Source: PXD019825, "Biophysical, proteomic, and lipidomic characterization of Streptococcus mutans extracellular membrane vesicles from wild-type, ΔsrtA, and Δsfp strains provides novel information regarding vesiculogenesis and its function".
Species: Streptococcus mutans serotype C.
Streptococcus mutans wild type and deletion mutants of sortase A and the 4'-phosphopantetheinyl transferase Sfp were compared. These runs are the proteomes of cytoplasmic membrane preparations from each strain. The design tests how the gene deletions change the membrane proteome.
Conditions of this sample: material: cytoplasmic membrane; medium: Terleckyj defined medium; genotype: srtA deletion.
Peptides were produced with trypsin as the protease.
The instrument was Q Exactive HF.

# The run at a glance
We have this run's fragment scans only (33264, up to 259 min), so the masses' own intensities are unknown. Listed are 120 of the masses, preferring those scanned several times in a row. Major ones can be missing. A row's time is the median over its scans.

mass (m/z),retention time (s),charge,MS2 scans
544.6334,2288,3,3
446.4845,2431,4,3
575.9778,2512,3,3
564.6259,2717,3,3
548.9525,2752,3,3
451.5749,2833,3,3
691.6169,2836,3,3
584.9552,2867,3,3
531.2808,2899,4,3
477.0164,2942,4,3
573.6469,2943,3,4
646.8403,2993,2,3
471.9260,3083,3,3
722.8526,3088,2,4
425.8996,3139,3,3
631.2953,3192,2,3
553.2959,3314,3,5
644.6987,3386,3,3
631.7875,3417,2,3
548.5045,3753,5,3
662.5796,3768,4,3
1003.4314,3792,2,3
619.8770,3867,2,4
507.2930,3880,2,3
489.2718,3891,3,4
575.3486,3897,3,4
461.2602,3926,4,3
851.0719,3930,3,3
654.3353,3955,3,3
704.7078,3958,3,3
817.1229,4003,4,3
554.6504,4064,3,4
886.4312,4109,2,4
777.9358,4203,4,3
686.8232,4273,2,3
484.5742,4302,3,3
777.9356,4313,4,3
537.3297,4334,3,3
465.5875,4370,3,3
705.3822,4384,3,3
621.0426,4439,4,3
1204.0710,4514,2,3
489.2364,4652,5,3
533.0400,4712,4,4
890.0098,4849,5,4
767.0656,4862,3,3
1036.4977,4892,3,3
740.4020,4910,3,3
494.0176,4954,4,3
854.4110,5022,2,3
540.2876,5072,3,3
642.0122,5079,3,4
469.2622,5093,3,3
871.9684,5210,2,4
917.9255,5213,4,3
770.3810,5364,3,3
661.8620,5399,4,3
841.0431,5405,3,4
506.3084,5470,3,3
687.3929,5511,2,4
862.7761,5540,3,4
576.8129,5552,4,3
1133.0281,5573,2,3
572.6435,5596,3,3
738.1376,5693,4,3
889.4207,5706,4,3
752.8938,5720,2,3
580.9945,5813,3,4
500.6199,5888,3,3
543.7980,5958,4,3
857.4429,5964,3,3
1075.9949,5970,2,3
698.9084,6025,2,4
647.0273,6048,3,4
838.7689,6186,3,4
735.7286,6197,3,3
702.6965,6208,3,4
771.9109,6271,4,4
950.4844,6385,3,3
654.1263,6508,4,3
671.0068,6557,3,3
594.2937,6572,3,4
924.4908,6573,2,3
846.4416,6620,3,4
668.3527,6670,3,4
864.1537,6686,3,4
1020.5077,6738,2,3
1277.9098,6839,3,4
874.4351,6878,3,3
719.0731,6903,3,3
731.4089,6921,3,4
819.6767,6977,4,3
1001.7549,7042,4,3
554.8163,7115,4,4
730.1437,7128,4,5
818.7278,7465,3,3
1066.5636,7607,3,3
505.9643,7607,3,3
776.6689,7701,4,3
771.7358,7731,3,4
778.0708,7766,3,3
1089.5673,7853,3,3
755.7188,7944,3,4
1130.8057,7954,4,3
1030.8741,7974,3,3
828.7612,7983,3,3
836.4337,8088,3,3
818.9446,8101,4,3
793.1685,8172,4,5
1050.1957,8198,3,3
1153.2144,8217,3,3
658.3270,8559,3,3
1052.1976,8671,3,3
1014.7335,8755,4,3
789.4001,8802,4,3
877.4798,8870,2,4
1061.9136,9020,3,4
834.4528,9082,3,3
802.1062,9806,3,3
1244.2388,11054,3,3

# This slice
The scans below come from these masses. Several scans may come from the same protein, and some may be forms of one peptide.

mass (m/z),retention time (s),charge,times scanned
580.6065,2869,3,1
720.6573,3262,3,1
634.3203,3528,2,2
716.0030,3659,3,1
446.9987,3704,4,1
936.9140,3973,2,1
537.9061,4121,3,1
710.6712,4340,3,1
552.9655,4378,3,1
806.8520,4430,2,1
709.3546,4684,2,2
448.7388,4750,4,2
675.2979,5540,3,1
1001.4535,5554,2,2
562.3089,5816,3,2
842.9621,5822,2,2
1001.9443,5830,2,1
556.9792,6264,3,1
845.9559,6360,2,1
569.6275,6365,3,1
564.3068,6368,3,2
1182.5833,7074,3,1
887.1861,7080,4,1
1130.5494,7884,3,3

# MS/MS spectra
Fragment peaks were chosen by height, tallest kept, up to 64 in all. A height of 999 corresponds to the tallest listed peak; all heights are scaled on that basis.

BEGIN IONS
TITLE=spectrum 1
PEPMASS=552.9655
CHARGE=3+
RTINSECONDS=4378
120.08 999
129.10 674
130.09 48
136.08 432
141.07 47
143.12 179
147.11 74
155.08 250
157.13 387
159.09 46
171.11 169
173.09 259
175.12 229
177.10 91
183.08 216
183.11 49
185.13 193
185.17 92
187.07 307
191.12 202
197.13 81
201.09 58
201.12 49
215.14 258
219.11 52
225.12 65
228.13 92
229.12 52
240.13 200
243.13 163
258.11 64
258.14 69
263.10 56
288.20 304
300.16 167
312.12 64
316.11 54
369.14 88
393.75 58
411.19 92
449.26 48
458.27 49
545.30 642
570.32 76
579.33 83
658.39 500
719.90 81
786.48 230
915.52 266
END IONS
Explained peaks: y1 (175.12); y2 (288.20); y5 (545.30); y6 (658.39); y7 (786.48); y7^2 (393.75); y8 (915.52); y8^2 (458.27); y10^2 (579.33); b2 (201.09); y8-18^2 (449.26); y10-18^2 (570.32); y13-18^2 (719.90); b2-18 (183.08); b3-18 (312.12); b4-18 (369.14); a2 (173.09); int. AEG (258.11); int. EGL (300.16)
Potential peptides:
#1 EAEGLEIEKIGAELR (99%)
Protein: Ketol-acid reductoisomerase (NADP(+)) (ilvC, Q8DW43)

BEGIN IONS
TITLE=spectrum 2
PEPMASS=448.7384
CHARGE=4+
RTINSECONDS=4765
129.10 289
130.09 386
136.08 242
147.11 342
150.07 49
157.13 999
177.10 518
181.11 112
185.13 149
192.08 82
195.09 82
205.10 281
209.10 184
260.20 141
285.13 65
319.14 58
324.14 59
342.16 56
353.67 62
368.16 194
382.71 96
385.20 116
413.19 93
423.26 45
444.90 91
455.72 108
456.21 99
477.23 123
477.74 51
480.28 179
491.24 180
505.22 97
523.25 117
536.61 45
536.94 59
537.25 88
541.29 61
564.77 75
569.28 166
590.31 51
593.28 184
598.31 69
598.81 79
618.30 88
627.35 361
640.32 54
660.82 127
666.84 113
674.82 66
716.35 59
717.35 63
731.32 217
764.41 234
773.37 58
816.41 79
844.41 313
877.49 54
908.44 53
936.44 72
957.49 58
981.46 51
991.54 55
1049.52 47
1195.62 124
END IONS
Explained peaks: y1 (147.11); y2 (260.20); y3 (423.26); y4 (480.28); y5 (627.35); y6 (764.41); y6^2 (382.71); y7 (877.49); y8 (991.54); y10 (1195.62); y10^2 (598.31); y11^2 (666.84); y11^3 (444.90); y14^3 (536.61); b2 (185.13); y1-18 (129.10); y1-17 (130.09); a2 (157.13); int. GF-28 (177.10); int. AH-28 (181.11); int. HG (195.09); int. GF (205.10); int. AH (209.10); int. HF (285.13); int. GFN (319.14); int. HGF (342.16); int. FGY (368.16); int. GFAH (413.19); int. HFGY (505.22); immonium Y (136.08); y14^3 M+1 (536.94); y10^2 M+1 (598.81)
Potential peptides:
#1 ALGFAHGFNIHFGYIK (99%)
Protein: Ketol-acid reductoisomerase (NADP(+)) (ilvC, Q8DW43)

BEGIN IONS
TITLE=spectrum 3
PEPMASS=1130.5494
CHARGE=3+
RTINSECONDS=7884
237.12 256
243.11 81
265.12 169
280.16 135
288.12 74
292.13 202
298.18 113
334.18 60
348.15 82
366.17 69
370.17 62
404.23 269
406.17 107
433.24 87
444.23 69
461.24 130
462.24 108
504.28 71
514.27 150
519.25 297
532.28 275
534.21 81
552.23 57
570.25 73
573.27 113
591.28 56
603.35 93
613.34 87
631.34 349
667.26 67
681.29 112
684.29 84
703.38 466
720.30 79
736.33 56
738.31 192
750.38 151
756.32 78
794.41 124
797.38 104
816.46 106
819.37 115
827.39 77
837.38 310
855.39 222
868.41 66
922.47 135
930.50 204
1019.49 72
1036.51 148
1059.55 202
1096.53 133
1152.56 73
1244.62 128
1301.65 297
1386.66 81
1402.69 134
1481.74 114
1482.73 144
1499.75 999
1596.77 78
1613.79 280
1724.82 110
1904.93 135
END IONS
Explained peaks: y3 (404.23); y4 (519.25); y6 (703.38); y7 (816.46); y8 (930.50); y9 (1059.55); y11 (1244.62); y12 (1301.65); y13 (1402.69); y14 (1499.75); y14^2 (750.38); y15 (1613.79); y17 (1904.93); b2 (265.12); b3 (366.17); b5 (552.23); b7 (756.32); b8 (855.39); b11 (1152.56); b13 (1386.66); y14-18 (1481.74); y14-17 (1482.73); y15-17 (1596.77); y16-17 (1724.82); b3-18 (348.15); b5-18 (534.21); b6-18 (681.29); b7-18 (738.31); b8-18 (837.38); a2 (237.12); a8 (827.39); int. QN (243.11); int. PSL-18 (280.16); int. TEG (288.12); int. YQ (292.13); int. PSL (298.18); int. YAV (334.18); int. NPTG (370.17); int. YQN (406.17); int. PSLY (461.24); int. AVYQ (462.24); int. PSLYA (532.28); int. PTGNAE (570.25); int. PSLYAV (631.34)
Potential peptides:
#1 TYTEGFGVPSLYAVYQNPTGNAENIALDWAK (99%)
Protein: Ketol-acid reductoisomerase (NADP(+)) (ilvC, Q8DW43)

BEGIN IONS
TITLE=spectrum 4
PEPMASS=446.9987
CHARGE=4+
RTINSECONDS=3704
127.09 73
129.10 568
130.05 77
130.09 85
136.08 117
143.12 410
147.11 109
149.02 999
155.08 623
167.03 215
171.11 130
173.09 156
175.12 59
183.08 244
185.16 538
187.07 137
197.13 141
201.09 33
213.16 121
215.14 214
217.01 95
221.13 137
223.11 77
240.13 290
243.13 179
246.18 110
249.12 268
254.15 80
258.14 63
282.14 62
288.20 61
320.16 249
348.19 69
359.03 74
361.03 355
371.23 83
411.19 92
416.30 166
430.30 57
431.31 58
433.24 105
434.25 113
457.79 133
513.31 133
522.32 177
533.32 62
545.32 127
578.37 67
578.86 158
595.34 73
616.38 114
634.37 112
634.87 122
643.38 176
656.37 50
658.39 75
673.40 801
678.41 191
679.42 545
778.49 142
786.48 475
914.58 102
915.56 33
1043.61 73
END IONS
Relative to scan 1, the neutral mass is about 128.09 Da heavier. Shared peaks include scan 1's b2. Shifted by that mass, divided by the ion's charge: scan 1's y2 to 416.30 (y3 here), y5 to 673.40 (y6 here), y6 to 786.48 (y7 here), y7 to 914.58 (y8 here), y7^2 to 457.79 (y8^2 here).
Explained peaks: y1 (147.11); y3 (416.30); y5 (616.38); y6 (673.40); y7 (786.48); y8 (914.58); y8^2 (457.79); y9 (1043.61); y9^2 (522.32); y10^2 (578.86); y11^2 (643.38); b2 (201.09); y1-18 (129.10); y1-17 (130.09); y6-17 (656.37); y9-18^2 (513.31); y11-18^2 (634.37); y11-17^2 (634.87); b2-18 (183.08); a2 (173.09); int. IEK (371.23)
Potential peptides:
#1 EAEGLEIEKIGAELRK (99%)
Protein: Ketol-acid reductoisomerase (NADP(+)) (ilvC, Q8DW43)

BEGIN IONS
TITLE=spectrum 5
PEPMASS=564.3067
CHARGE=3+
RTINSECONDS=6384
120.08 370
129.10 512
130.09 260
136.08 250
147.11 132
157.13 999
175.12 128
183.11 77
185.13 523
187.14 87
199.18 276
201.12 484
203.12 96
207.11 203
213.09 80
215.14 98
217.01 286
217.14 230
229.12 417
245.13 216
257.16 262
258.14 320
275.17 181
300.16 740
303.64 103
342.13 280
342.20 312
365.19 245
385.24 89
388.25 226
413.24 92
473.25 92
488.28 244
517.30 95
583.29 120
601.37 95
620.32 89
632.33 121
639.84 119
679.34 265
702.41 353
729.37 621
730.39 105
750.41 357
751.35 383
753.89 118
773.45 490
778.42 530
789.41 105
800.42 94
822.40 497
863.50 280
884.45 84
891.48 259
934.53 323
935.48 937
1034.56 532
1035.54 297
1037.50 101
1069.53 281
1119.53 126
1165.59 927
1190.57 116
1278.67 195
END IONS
Explained peaks: nothing assigned
Potential peptides: unidentified

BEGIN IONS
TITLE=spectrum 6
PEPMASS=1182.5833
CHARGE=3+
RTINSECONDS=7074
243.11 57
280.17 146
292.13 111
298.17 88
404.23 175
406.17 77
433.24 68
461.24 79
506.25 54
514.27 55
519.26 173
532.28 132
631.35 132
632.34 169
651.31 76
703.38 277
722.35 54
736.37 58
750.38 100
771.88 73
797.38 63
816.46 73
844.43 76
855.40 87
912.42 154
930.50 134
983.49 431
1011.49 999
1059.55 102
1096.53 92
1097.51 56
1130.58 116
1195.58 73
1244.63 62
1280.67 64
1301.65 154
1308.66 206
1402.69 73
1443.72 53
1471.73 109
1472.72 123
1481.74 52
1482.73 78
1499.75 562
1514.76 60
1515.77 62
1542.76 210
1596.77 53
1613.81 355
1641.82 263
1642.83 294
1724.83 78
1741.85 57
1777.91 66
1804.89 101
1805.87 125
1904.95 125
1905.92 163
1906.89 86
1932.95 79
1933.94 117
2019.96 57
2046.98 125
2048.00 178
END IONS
Relative to scan 3, the neutral mass is about 156.10 Da heavier. Shared peaks include that scan's y7, y8, y9, y11, y12, y13, y14 and y14^2. Shifted by that mass: scan 3's b7 to 912.42 (b8 here), b8 to 1011.49 (b9 here), b11 to 1308.66 (b12 here), b13 to 1542.76 (b14 here).
Explained peaks: y3 (404.23); y4 (519.26); y5 (632.34); y6 (703.38); y7 (816.46); y8 (930.50); y9 (1059.55); y10 (1130.58); y11 (1244.63); y12 (1301.65); y13 (1402.69); y14 (1499.75); y14^2 (750.38); y16 (1741.85); b5 (651.31); b7 (855.40); b8 (912.42); b9 (1011.49); b9^2 (506.25); b11 (1195.58); b12 (1308.66); b13 (1471.73); b13^2 (736.37); b14 (1542.76); b14^2 (771.88); b15 (1641.82); b16 (1804.89); b17 (1932.95); b18 (2046.98); y14-18 (1481.74); y14-17 (1482.73); y15-17 (1596.77); y16-17 (1724.83); a9 (983.49); a12 (1280.67); a13 (1443.72); a14 (1514.76); a17 (1904.95); int. QN (243.11); int. PSL-18 (280.17); int. YQ (292.13); int. PSL (298.17); int. YQN (406.17); int. PSLY (461.24); int. PSLYA (532.28); int. PSLYAV (631.35); b13 M+1 (1472.72); a14 M+1 (1515.77); b15 M+1 (1642.83); b17 M+1 (1933.94); b18 M+1 (2048.00)
Potential peptides:
#1 RTYTEGFGVPSLYAVYQNPTGNAENIALDWAK (99%)
Protein: Ketol-acid reductoisomerase (NADP(+)) (ilvC, Q8DW43)

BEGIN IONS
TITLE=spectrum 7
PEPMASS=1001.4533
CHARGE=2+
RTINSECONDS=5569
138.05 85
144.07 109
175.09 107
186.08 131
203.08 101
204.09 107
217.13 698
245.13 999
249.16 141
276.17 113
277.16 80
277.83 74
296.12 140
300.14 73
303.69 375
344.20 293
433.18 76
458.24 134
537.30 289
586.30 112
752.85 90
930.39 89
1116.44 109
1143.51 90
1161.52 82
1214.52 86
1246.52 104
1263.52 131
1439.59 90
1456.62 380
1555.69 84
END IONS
Explained peaks: y2 (296.12); y4 (537.30); y10 (1214.52); y12 (1456.62); y13 (1555.69); b2 (203.08); b3 (300.14); y12-17 (1439.59); a2 (175.09); int. PFV (344.20); int. PFVN (458.24); int. PFVNQ (586.30)
Potential peptides:
#1 AMPFVNQNDDDAFKIYN (90%)
Protein: Ketol-acid reductoisomerase (NADP(+)) (ilvC, Q8DW43)

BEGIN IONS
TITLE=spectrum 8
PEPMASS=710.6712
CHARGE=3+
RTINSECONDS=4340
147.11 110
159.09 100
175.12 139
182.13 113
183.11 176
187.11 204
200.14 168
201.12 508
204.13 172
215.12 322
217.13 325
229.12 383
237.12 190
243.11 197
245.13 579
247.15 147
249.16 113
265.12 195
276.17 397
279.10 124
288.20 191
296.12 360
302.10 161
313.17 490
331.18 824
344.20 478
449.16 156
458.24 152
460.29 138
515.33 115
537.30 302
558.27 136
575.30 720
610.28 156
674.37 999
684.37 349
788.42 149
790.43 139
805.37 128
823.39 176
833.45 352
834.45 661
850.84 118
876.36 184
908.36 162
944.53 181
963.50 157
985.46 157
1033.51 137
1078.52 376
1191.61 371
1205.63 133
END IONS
Compared with scan 7, the neutral mass is about 128.10 Da heavier. Shared peaks include scan 7's y2 and y4. Moved by the same mass: that scan's b2 to 331.18 (b3 here).
Explained peaks: y2 (296.12); y4 (537.30); y5 (684.37); y8 (985.46); b2 (200.14); b3 (331.18); b5 (575.30); b6 (674.37); y2-17 (279.10); b2-18 (182.13); b2-17 (183.11); b3-18 (313.17); b5-17 (558.27); int. DDA (302.10); int. PFV (344.20); int. DDAF (449.16); int. PFVN (458.24); int. AFKI (460.29)
Potential peptides:
#1 KAMPFVNQNDDDAFKIYN (99%)
Protein: Ketol-acid reductoisomerase (NADP(+)) (ilvC, Q8DW43)

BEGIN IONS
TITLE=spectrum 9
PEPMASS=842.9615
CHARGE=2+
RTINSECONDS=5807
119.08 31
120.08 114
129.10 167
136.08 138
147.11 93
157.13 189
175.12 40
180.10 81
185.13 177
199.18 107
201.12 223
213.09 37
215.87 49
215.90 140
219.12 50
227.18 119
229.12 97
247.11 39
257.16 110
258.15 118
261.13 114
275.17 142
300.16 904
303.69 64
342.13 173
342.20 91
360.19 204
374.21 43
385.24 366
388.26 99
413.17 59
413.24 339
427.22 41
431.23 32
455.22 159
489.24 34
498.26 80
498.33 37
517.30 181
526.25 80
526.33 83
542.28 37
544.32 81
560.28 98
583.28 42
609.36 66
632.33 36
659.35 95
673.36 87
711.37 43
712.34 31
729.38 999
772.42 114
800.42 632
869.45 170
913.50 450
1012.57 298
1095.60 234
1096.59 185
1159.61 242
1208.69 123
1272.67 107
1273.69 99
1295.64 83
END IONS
Explained peaks: y1 (147.11); y2 (275.17); y3 (388.26); y4 (517.30); y5 (632.33); y6 (729.38); y7 (800.42); y8 (913.50); y9 (1012.57); y10 (1159.61); b2 (185.13); b3 (300.16); b4 (413.24); b5 (526.33); b6 (673.36); y1-18 (129.10); y2-18 (257.16); y2-17 (258.15); y6-18 (711.37); y10-64 (1095.60); y11-64 (1208.69); b6-64 (609.36); a2 (157.13); a4 (385.24); int. II-28 (199.18); int. DI-28 (201.12); int. PD (213.09); int. M(+15.99)V-28 (219.12); int. II (227.18); int. DI (229.12); int. M(+15.99)V (247.11); int. IM(+15.99) (261.13); int. PDE (342.13); int. DII (342.20); int. IM(+15.99)V (360.19); int. IIM(+15.99) (374.21); int. M(+15.99)VLA (431.23); int. DIIM(+15.99) (489.24); int. PDEIQ (583.28)
Potential peptides:
#1 LADIIM(+15.99)VLAPDEIQK (99%)
Protein: Ketol-acid reductoisomerase (NADP(+)) (ilvC, Q8DW43)

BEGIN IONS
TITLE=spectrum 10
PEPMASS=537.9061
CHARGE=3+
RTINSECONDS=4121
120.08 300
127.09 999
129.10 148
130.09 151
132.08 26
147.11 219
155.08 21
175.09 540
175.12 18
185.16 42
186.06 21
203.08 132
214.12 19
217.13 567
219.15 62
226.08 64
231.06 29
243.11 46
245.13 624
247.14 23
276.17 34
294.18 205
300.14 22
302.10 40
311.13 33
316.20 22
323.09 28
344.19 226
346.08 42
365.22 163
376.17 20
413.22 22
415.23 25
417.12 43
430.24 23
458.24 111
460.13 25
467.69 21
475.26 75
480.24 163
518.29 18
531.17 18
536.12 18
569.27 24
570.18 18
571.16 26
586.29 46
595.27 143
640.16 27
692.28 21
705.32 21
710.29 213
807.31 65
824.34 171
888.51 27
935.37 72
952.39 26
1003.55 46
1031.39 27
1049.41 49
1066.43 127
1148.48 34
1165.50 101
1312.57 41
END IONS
Against scan 7, this peptide measures about 390.20 Da lighter. Shared peaks include that scan's b2 and b3. Shifted by that mass: that scan's y10 to 824.34 (y7 here), y12 to 1066.43 (y9 here), y13 to 1165.50 (y10 here).
Explained peaks: y1 (147.11); y2 (294.18); y3 (365.22); y4 (480.24); y5 (595.27); y6 (710.29); y7 (824.34); y8 (952.39); y9 (1066.43); y10 (1165.50); y11 (1312.57); y12^2 (705.32); b2 (203.08); b3 (300.14); y1-18 (129.10); y1-17 (130.09); y2-18 (276.17); y6-18 (692.28); y7-17 (807.31); y8-17 (935.37); y8-18^2 (467.69); y9-17 (1049.41); y10-17 (1148.48); a2 (175.09); int. VN (214.12); int. PF-28 (217.13); int. FV-28 (219.15); int. DD (231.06); int. NQ (243.11); int. PF (245.13); int. FV (247.14); int. DDA (302.10); int. PFV (344.19); int. DDD (346.08); int. MPF (376.17); int. DDDA (417.12); int. PFVN (458.24); int. NDDD (460.13); int. PFVNQ (586.29); immonium F (120.08)
Potential peptides:
#1 AMPFVNQNDDDAFK (99%)
Protein: Ketol-acid reductoisomerase (NADP(+)) (ilvC, Q8DW43)

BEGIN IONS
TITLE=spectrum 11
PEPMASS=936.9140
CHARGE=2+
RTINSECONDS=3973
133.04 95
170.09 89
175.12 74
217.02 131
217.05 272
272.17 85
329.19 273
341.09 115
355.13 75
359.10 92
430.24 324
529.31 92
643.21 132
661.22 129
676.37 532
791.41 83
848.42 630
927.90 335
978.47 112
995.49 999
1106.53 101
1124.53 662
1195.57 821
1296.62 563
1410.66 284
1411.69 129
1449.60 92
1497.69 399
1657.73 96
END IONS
Explained peaks: y1 (175.12); y2 (272.17); y3 (329.19); y4 (430.24); y5 (529.31); y6 (676.37); y7 (791.41); y8 (848.42); y9 (995.49); y10 (1124.53); y11 (1195.57); y12 (1296.62); y13 (1410.66); y14 (1497.69); y15 (1657.73); y9-17 (978.47); y10-18 (1106.53); b3-17 (359.10); b6-17 (661.22); prec-18^2 (927.90); immonium C(cam) (133.04)
Potential peptides:
#1 QSC(+57.02)SNTAEFGDFVTGPR (99%)
Protein: Ketol-acid reductoisomerase (NADP(+)) (ilvC, Q8DW43)

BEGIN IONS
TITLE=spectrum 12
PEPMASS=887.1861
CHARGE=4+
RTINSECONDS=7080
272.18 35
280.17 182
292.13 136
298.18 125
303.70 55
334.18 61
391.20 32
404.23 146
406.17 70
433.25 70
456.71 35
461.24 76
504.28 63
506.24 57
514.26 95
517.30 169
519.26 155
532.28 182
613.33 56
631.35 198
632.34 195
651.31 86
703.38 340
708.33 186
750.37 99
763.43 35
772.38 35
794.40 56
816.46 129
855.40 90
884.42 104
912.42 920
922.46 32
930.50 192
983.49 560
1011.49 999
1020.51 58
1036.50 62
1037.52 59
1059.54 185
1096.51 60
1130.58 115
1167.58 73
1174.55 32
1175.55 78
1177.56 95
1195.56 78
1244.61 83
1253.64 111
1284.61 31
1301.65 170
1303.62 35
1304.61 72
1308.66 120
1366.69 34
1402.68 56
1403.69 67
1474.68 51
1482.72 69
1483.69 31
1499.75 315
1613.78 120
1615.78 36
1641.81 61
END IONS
The same neutral mass as scan 6, in a different charge state and at about the same time. Shared peaks include scan 6's y8, y9, y10, y11, y12, y13, y14 and y14^2.
Explained peaks: y3 (404.23); y4 (519.26); y5 (632.34); y6 (703.38); y7 (816.46); y8 (930.50); y9 (1059.54); y10 (1130.58); y11 (1244.61); y12 (1301.65); y13 (1402.68); y14 (1499.75); y14^2 (750.37); y15 (1613.78); b5 (651.31); b6 (708.33); b7 (855.40); b8 (912.42); b8^2 (456.71); b9 (1011.49); b9^2 (506.24); b11 (1195.56); b12 (1308.66); b15 (1641.81); y12-17 (1284.61); y14-17 (1482.72); y21-17^2 (1167.58); b11-18 (1177.56); a8 (884.42); a9 (983.49); int. PSL-18 (280.17); int. YQ (292.13); int. PSL (298.18); int. YAV (334.18); int. VYQ (391.20); int. YQN (406.17); int. PSLY (461.24); int. PSLYA (532.28); int. PSLYAV (631.35); y13 M+1 (1403.69)
Potential peptides:
#1 RTYTEGFGVPSLYAVYQNPTGNAENIALDWAK (99%)
Protein: Ketol-acid reductoisomerase (NADP(+)) (ilvC, Q8DW43)

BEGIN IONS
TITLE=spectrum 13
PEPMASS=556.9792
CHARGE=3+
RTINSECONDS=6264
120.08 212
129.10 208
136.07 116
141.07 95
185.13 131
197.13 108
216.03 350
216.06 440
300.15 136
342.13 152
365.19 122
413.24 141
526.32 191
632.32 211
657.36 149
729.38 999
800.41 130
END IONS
Relative to scan 9, this peptide measures about 15.99 Da lighter. Recurring here: that scan's b2, b3, b4, b5, y5, y6 and y7. Shifted by that mass: that scan's b6 to 657.36.
Explained peaks: y5 (632.32); y6 (729.38); y6^2 (365.19); y7 (800.41); b2 (185.13); b3 (300.15); b4 (413.24); b5 (526.32); b6 (657.36); y1-18 (129.10); int. PDE (342.13)
Potential peptides:
#1 LADIIMVLAPDEIQK (99%)
Protein: Ketol-acid reductoisomerase (NADP(+)) (ilvC, Q8DW43)

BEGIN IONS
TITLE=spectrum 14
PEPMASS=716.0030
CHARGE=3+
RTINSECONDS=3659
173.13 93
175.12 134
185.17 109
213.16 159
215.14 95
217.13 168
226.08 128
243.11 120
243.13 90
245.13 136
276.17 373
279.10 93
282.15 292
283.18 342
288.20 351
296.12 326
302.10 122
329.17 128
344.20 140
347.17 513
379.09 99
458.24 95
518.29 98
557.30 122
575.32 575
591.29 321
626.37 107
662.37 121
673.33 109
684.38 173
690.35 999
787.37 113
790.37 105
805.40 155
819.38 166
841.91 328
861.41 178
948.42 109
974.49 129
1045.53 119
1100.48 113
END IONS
Relative to scan 8, the neutral mass is about 16.00 Da heavier. Recurring here: that scan's y2 and y5. Shifted by that mass: scan 8's b3 to 347.17, b5 to 591.29, b6 to 690.35.
Explained peaks: y2 (296.12); y5 (684.38); y9 (1100.48); b3 (347.17); b5 (591.29); b6 (690.35); y2-17 (279.10); b3-64 (283.18); b3-18 (329.17); b6-64 (626.37); b6-17 (673.33); b7-17 (787.37); int. DDA (302.10); int. PFV (344.20)
Potential peptides:
#1 KAM(+15.99)PFVNQNDDDAFKIYN (90%)
Protein: Ketol-acid reductoisomerase (NADP(+)) (ilvC, Q8DW43)

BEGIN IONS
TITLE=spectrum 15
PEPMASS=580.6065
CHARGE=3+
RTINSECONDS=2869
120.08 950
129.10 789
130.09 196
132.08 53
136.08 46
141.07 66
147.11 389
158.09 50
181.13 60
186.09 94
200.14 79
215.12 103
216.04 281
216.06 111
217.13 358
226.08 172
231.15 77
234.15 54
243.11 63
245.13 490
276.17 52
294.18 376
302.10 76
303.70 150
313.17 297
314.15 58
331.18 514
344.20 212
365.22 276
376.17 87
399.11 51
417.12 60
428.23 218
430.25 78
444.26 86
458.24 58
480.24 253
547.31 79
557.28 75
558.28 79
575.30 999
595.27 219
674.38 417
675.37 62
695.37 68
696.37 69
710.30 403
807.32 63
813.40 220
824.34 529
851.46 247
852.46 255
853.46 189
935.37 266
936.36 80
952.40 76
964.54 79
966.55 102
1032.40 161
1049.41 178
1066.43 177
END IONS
Against scan 10, the neutral mass is about 128.10 Da heavier. Shared peaks include scan 10's y2, y3, y4, y5, y6, y7, y8 and y9. Moved by the same mass: scan 10's b2 to 331.18 (b3 here), b3 to 428.23 (b4 here).
Explained peaks: y1 (147.11); y2 (294.18); y3 (365.22); y4 (480.24); y5 (595.27); y6 (710.30); y7 (824.34); y8 (952.40); y9 (1066.43); b2 (200.14); b3 (331.18); b4 (428.23); b5 (575.30); y1-18 (129.10); y1-17 (130.09); y2-18 (276.17); y7-17 (807.32); y8-17 (935.37); y9-17 (1049.41); b3-18 (313.17); b3-17 (314.15); a5 (547.31); int. PF-28 (217.13); int. NQ (243.11); int. PF (245.13); int. DDA (302.10); int. PFV (344.20); int. MPF (376.17); int. PFVN (458.24); immonium F (120.08)
Potential peptides:
#1 KAMPFVNQNDDDAFK (99%)
Protein: Ketol-acid reductoisomerase (NADP(+)) (ilvC, Q8DW43)

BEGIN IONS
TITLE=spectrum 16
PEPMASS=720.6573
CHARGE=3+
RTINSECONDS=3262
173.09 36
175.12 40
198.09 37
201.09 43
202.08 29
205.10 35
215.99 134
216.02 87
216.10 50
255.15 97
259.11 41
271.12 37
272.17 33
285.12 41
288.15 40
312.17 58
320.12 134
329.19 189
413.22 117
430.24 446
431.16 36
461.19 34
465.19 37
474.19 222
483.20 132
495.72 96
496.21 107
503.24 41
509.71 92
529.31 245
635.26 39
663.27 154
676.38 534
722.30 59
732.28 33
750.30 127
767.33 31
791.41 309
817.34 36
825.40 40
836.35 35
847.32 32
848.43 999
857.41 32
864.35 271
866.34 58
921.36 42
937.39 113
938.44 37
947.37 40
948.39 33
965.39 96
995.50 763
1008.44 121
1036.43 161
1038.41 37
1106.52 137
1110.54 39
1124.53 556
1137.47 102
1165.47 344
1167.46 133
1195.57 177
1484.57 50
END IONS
Against scan 11, the neutral mass is about 287.14 Da heavier. Shared peaks include scan 11's y4, y5, y6, y7, y8, y9, y10 and y11.
Explained peaks: y1 (175.12); y2 (272.17); y3 (329.19); y4 (430.24); y5 (529.31); y6 (676.38); y7 (791.41); y8 (848.43); y9 (995.50); y10 (1124.53); y11 (1195.57); b2 (288.15); b4 (503.24); b5 (663.27); b6 (750.30); b7 (864.35); b8 (965.39); b8^2 (483.20); b9 (1036.43); b10 (1165.47); b13 (1484.57); y2-17 (255.15); y3-17 (312.17); y4-17 (413.22); y10-18 (1106.52); b2-17 (271.12); b6-18 (732.28); b7-17 (847.32); b8-18 (947.37); b8-18^2 (474.19); b9-18^2 (509.71); a7 (836.35); a8 (937.39); a9 (1008.44); int. TA (173.09); int. QS-18 (198.09); int. AE (201.09); int. SN (202.08); int. FG (205.10); int. QS (216.10); int. FGD (320.12)
Potential peptides:
#1 MRQSC(+57.02)SNTAEFGDFVTGPR (99%)
Protein: Ketol-acid reductoisomerase (NADP(+)) (ilvC, Q8DW43)

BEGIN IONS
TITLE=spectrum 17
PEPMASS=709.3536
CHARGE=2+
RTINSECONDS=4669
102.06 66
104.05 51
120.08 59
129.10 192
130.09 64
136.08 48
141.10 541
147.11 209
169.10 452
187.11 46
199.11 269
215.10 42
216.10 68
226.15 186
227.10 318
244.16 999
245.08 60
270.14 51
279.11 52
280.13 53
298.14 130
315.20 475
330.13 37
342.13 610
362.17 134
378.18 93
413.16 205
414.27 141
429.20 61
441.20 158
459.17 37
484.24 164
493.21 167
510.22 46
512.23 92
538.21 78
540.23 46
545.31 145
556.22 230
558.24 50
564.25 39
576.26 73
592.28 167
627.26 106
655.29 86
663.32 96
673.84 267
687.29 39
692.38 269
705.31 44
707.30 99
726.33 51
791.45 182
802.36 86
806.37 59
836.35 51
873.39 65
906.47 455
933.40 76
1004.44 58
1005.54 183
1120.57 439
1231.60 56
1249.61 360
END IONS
Explained peaks: y1 (147.11); y2 (244.16); y3 (315.20); y4 (414.27); y5 (545.31); y6 (692.38); y7 (791.45); y8 (906.47); y9 (1005.54); y10 (1120.57); y11 (1249.61); y12^2 (673.84); b2 (169.10); b3 (298.14); b5 (512.23); b6 (627.26); b7 (726.33); b8 (873.39); b9 (1004.44); y1-18 (129.10); y1-17 (130.09); y2-18 (226.15); y11-18 (1231.60); b3-18 (280.13); a2 (141.10); a3 (270.14); a5 (484.24); int. DV-28 (187.11); int. PE-28 (199.11); int. DV (215.10); int. PE (227.10); int. ED (245.08); int. FM (279.11); int. DVD (330.13); int. PED (342.13); int. DVF (362.17); int. VFM (378.18); int. DVDV (429.20); int. EDVD (459.17); int. DVFM (493.21); int. PEDVD (556.22); int. PEDVDV (655.29); immonium E (102.06); immonium M (104.05); immonium F (120.08)
Potential peptides:
#1 APEDVDVFMVAPK (99%)
Protein: Ketol-acid reductoisomerase (NADP(+)) (ilvC, Q8DW43)

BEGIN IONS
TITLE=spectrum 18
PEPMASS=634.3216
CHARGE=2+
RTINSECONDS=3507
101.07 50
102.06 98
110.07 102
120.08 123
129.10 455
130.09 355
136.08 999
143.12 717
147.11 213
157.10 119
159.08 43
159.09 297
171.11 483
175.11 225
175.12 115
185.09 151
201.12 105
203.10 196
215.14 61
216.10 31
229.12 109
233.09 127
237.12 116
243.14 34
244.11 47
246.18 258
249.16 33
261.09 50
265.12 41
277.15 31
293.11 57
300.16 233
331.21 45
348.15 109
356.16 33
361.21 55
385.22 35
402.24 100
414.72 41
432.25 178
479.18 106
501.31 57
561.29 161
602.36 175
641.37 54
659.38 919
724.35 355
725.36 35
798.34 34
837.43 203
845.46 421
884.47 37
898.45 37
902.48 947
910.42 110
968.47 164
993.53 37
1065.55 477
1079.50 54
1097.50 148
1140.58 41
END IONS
Explained peaks: y1 (147.11); y2 (246.18); y3 (361.21); y4 (432.25); y5 (561.29); y6 (724.35); y7 (837.43); y8 (968.47); y9 (1097.50); b2 (171.11); b3 (300.16); y1-18 (129.10); y1-17 (130.09); y9-18 (1079.50); a2 (143.12); int. VE-28 (201.12); int. VE (229.12); int. EM-28 (233.09); int. LY-28 (249.16); int. EM (261.09); int. YE-28 (265.12); int. LY (277.15); int. YE (293.11); int. YEAD (479.18); immonium E (102.06); immonium Y (136.08)
Potential peptides:
#1 AVEMLYEADVK (90%)
Protein: Ketol-acid reductoisomerase (NADP(+)) (ilvC, Q8DW43)
Likely co-fragmented peptide: TTYGWGTVAGVR (2+), giving y1 (175.12); b2 (203.10); y3 (331.21); y4 (402.24); y5 (501.31); y6 (602.36); y7 (659.38); y8 (845.46); y9 (902.48); y10 (1065.55)

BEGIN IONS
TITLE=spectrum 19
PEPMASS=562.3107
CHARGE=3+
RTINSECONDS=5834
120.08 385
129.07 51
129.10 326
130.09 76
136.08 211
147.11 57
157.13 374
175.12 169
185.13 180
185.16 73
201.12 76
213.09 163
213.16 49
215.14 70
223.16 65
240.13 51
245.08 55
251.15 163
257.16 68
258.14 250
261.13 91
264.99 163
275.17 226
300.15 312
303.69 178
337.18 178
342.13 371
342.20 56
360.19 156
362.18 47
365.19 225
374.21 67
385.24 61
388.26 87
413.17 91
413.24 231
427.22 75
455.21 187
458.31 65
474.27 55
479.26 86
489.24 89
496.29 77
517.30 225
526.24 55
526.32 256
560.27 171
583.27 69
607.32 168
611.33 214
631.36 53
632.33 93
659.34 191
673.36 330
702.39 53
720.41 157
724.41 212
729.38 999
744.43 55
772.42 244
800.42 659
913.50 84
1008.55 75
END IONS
Same neutral mass as scan 9, in a different charge state and at about the same time. Shared peaks include scan 9's y1, y2, y3, y4, y5, y6, y7 and y8.
Explained peaks: y1 (147.11); y2 (275.17); y3 (388.26); y4 (517.30); y5 (632.33); y6 (729.38); y6^2 (365.19); y7 (800.42); y8 (913.50); b2 (185.13); b3 (300.15); b4 (413.24); b5 (526.32); b6 (673.36); b7 (772.42); y1-18 (129.10); y1-17 (130.09); y2-18 (257.16); y2-17 (258.14); a2 (157.13); a4 (385.24); a7 (744.43); int. VL-28 (185.16); int. PD (213.09); int. VL (213.16); int. DE (245.08); int. IM(+15.99) (261.13); int. PDE (342.13); int. DII (342.20); int. IM(+15.99)V (360.19); int. IIM(+15.99) (374.21); int. APDE (413.17); int. PDEI (455.21); int. DIIM(+15.99) (489.24)
Potential peptides:
#1 LADIIM(+15.99)VLAPDEIQK (99%)
Protein: Ketol-acid reductoisomerase (NADP(+)) (ilvC, Q8DW43)

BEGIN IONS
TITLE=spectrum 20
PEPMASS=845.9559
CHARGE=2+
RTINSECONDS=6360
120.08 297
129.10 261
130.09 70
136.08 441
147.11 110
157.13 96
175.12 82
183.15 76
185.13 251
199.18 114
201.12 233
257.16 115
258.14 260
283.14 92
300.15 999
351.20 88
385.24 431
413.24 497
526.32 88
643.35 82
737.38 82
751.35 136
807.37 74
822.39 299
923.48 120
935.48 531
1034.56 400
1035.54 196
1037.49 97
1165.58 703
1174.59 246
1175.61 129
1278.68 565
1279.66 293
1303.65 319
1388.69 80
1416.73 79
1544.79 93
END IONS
Against scan 13, the neutral mass is about 21.98 Da heavier. The peaks in common include scan 13's b2, b3, b4 and b5. Shifted by that mass: that scan's y6 to 751.35, y7 to 822.39.
Explained peaks: y1 (147.11); y6 (751.35); y7 (822.39); y8 (935.48); y9 (1034.56); y10 (1165.58); y11 (1278.68); b2 (185.13); b3 (300.15); b4 (413.24); b5 (526.32); b12 (1303.65); b13 (1416.73); b14 (1544.79); y1-18 (129.10); y1-17 (130.09); y2-18 (257.16); y2-17 (258.14); a2 (157.13); a4 (385.24)
Potential peptides:
#1 LADIIMVLAPDEIQK, carrying a sodium ion in place of a proton (+21.982 Da) at an undetermined site (90%)
Protein: Ketol-acid reductoisomerase (NADP(+)) (ilvC, Q8DW43)

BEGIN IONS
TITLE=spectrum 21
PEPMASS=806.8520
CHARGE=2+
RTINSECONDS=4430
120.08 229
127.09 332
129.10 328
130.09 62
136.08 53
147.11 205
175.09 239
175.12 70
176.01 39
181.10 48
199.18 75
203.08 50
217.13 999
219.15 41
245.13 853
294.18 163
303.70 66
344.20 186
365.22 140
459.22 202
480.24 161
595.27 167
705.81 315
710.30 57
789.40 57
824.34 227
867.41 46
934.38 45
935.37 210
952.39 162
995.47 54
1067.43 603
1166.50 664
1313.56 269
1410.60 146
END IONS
Compared with scan 10, this peptide measures about 0.99 Da heavier. Shared peaks include that scan's y1, y2, y3, y4, y5, y6, y7 and y8. Moved by the same mass, divided by the ion's charge: scan 10's y9 to 1067.43, y10 to 1166.50, y11 to 1313.56, y12^2 to 705.81.
Explained peaks: y1 (147.11); y2 (294.18); y3 (365.22); y4 (480.24); y5 (595.27); y6 (710.30); y7 (824.34); y8 (952.39); y9 (1067.43); y10 (1166.50); y11 (1313.56); y12 (1410.60); y12^2 (705.81); b2 (203.08); y1-18 (129.10); y1-17 (130.09); y8-18 (934.38); y8-17 (935.37); a2 (175.09); int. PF-28 (217.13); int. PF (245.13); int. PFV (344.20); int. PFVN(+0.98) (459.22); immonium F (120.08)
Potential peptides:
#1 AMPFVN(+0.98)QNDDDAFK (99%)
Protein: Ketol-acid reductoisomerase (NADP(+)) (ilvC, Q8DW43)

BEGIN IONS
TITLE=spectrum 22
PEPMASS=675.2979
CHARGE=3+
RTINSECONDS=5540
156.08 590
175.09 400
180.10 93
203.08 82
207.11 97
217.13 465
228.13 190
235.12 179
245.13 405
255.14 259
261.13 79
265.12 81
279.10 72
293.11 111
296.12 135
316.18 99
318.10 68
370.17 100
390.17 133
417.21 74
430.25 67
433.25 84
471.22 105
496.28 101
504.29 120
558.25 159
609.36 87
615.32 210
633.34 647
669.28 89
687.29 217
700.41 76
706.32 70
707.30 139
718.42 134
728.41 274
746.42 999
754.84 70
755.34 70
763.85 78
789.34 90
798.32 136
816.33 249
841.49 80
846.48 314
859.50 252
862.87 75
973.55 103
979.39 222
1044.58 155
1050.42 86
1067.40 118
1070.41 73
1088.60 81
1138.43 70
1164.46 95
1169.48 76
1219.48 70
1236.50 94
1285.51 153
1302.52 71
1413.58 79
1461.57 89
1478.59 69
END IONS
Explained peaks: y2 (296.12); y10 (1236.50); y12 (1478.59); y13^2 (789.34); y14^2 (862.87); b2 (203.08); y2-17 (279.10); y10-17 (1219.48); y12-17 (1461.57); a2 (175.09)
Potential peptides:
#1 AMPFVNQNDDDAFKIYN with a sodium ion in place of a proton (+21.982 Da); the site is not settled (40%)
#2 something unlisted (60%)
Protein: Ketol-acid reductoisomerase (NADP(+)) (ilvC, Q8DW43), if the peptide is right

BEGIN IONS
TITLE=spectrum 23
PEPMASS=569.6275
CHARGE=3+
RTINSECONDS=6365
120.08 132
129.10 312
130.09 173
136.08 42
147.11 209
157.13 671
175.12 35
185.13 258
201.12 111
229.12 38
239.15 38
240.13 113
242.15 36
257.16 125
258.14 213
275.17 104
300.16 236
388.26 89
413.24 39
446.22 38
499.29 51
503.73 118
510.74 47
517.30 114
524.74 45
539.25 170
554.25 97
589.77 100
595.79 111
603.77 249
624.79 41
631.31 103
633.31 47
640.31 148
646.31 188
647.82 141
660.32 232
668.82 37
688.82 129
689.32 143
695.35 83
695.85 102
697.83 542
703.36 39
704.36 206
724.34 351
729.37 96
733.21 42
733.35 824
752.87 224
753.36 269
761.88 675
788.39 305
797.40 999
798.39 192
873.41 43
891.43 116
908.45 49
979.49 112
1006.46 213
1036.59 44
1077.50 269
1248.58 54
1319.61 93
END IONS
Compared with scan 13, the neutral mass is about 37.94 Da heavier. Recurring here: that scan's b2, b3 and b4.
Explained peaks: y1 (147.11); y2 (275.17); y3 (388.26); y4 (517.30); y11^2 (647.82); y12^2 (704.36); y13^2 (761.88); y14^2 (797.40); b2 (185.13); b3 (300.16); b4 (413.24); b12 (1319.61); y1-18 (129.10); y1-17 (130.09); y2-18 (257.16); y2-17 (258.14); y4-18 (499.29); y12-18^2 (695.35); y12-17^2 (695.85); y13-18^2 (752.87); y13-17^2 (753.36); y14-18^2 (788.39); a2 (157.13); int. DI-28 (201.12); int. DI (229.12); int. IQ (242.15)
Potential peptides:
#1 LADIIMVLAPDEIQK + a calcium ion in place of two protons (+37.947 Da) (site open) (90%)
Protein: Ketol-acid reductoisomerase (NADP(+)) (ilvC, Q8DW43)

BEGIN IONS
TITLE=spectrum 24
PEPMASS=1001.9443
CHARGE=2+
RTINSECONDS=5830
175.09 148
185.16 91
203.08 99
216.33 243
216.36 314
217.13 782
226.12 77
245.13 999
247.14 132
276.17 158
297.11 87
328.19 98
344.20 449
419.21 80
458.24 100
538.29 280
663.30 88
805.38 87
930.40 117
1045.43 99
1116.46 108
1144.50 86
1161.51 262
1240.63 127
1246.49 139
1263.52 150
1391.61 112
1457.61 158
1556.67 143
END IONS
Compared with scan 7, this peptide measures about 0.98 Da heavier. Shared peaks include that scan's b2. Moved by the same mass: scan 7's y2 to 297.11, y4 to 538.29, y12 to 1457.61, y13 to 1556.67.
Explained peaks: y2 (297.11); y4 (538.29); y12 (1457.61); y13 (1556.67); b2 (203.08); y11-18^2 (663.30); a2 (175.09)
Potential peptides:
#1 AMPFVNQNDDDAFKIYN(+0.98) (85%)
#2 something unlisted (15%)
Protein: Ketol-acid reductoisomerase (NADP(+)) (ilvC, Q8DW43)

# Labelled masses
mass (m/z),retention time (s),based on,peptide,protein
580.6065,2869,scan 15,KAMPFVNQNDDDAFK,ilvC
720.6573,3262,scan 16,MRQSC(+57.02)SNTAEFGDFVTGPR,ilvC
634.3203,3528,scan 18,AVEMLYEADVK,ilvC
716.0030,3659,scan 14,KAM(+15.99)PFVNQNDDDAFKIYN,ilvC
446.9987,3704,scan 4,EAEGLEIEKIGAELRK,ilvC
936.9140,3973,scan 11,QSC(+57.02)SNTAEFGDFVTGPR,ilvC
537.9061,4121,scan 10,AMPFVNQNDDDAFK,ilvC
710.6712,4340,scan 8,KAMPFVNQNDDDAFKIYN,ilvC
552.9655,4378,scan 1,EAEGLEIEKIGAELR,ilvC
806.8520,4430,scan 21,AMPFVN(+0.98)QNDDDAFK,ilvC
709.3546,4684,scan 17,APEDVDVFMVAPK,ilvC
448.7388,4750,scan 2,ALGFAHGFNIHFGYIK,ilvC
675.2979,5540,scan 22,AMPFVNQNDDDAFKIYN with a sodium ion in place of a proton (+21.982 Da); the site is not settled (only a guess),"ilvC, if the peptide is right"
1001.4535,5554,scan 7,AMPFVNQNDDDAFKIYN,ilvC
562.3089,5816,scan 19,LADIIM(+15.99)VLAPDEIQK,ilvC
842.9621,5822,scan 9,LADIIM(+15.99)VLAPDEIQK,ilvC
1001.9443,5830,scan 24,AMPFVNQNDDDAFKIYN(+0.98),ilvC
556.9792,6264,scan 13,LADIIMVLAPDEIQK,ilvC
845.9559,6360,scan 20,"LADIIMVLAPDEIQK plus a sodium ion in place of a proton (+21.982 Da), site not determined",ilvC
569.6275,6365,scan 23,"LADIIMVLAPDEIQK and a calcium ion in place of two protons (+37.947 Da), position not fixed by the fragments",ilvC
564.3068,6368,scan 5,no label,-
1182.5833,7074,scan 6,RTYTEGFGVPSLYAVYQNPTGNAENIALDWAK,ilvC
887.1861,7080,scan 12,RTYTEGFGVPSLYAVYQNPTGNAENIALDWAK,ilvC
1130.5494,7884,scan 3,TYTEGFGVPSLYAVYQNPTGNAENIALDWAK,ilvC

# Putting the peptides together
- Scans 1, 2, 3, 4, 6, 7, 8, 9, 10, 11, 12, 13, 14, 15, 16, 17, 18, 19, 20, 21, 23 and 24: 14 peptides of Ketol-acid reductoisomerase (NADP(+)) (ilvC, Q8DW43). These scans cover residues 2-12, 73-87, 103-131, 139-170, 247-265 and 308-340 of its 340 residues. Scan 22 may belong here too.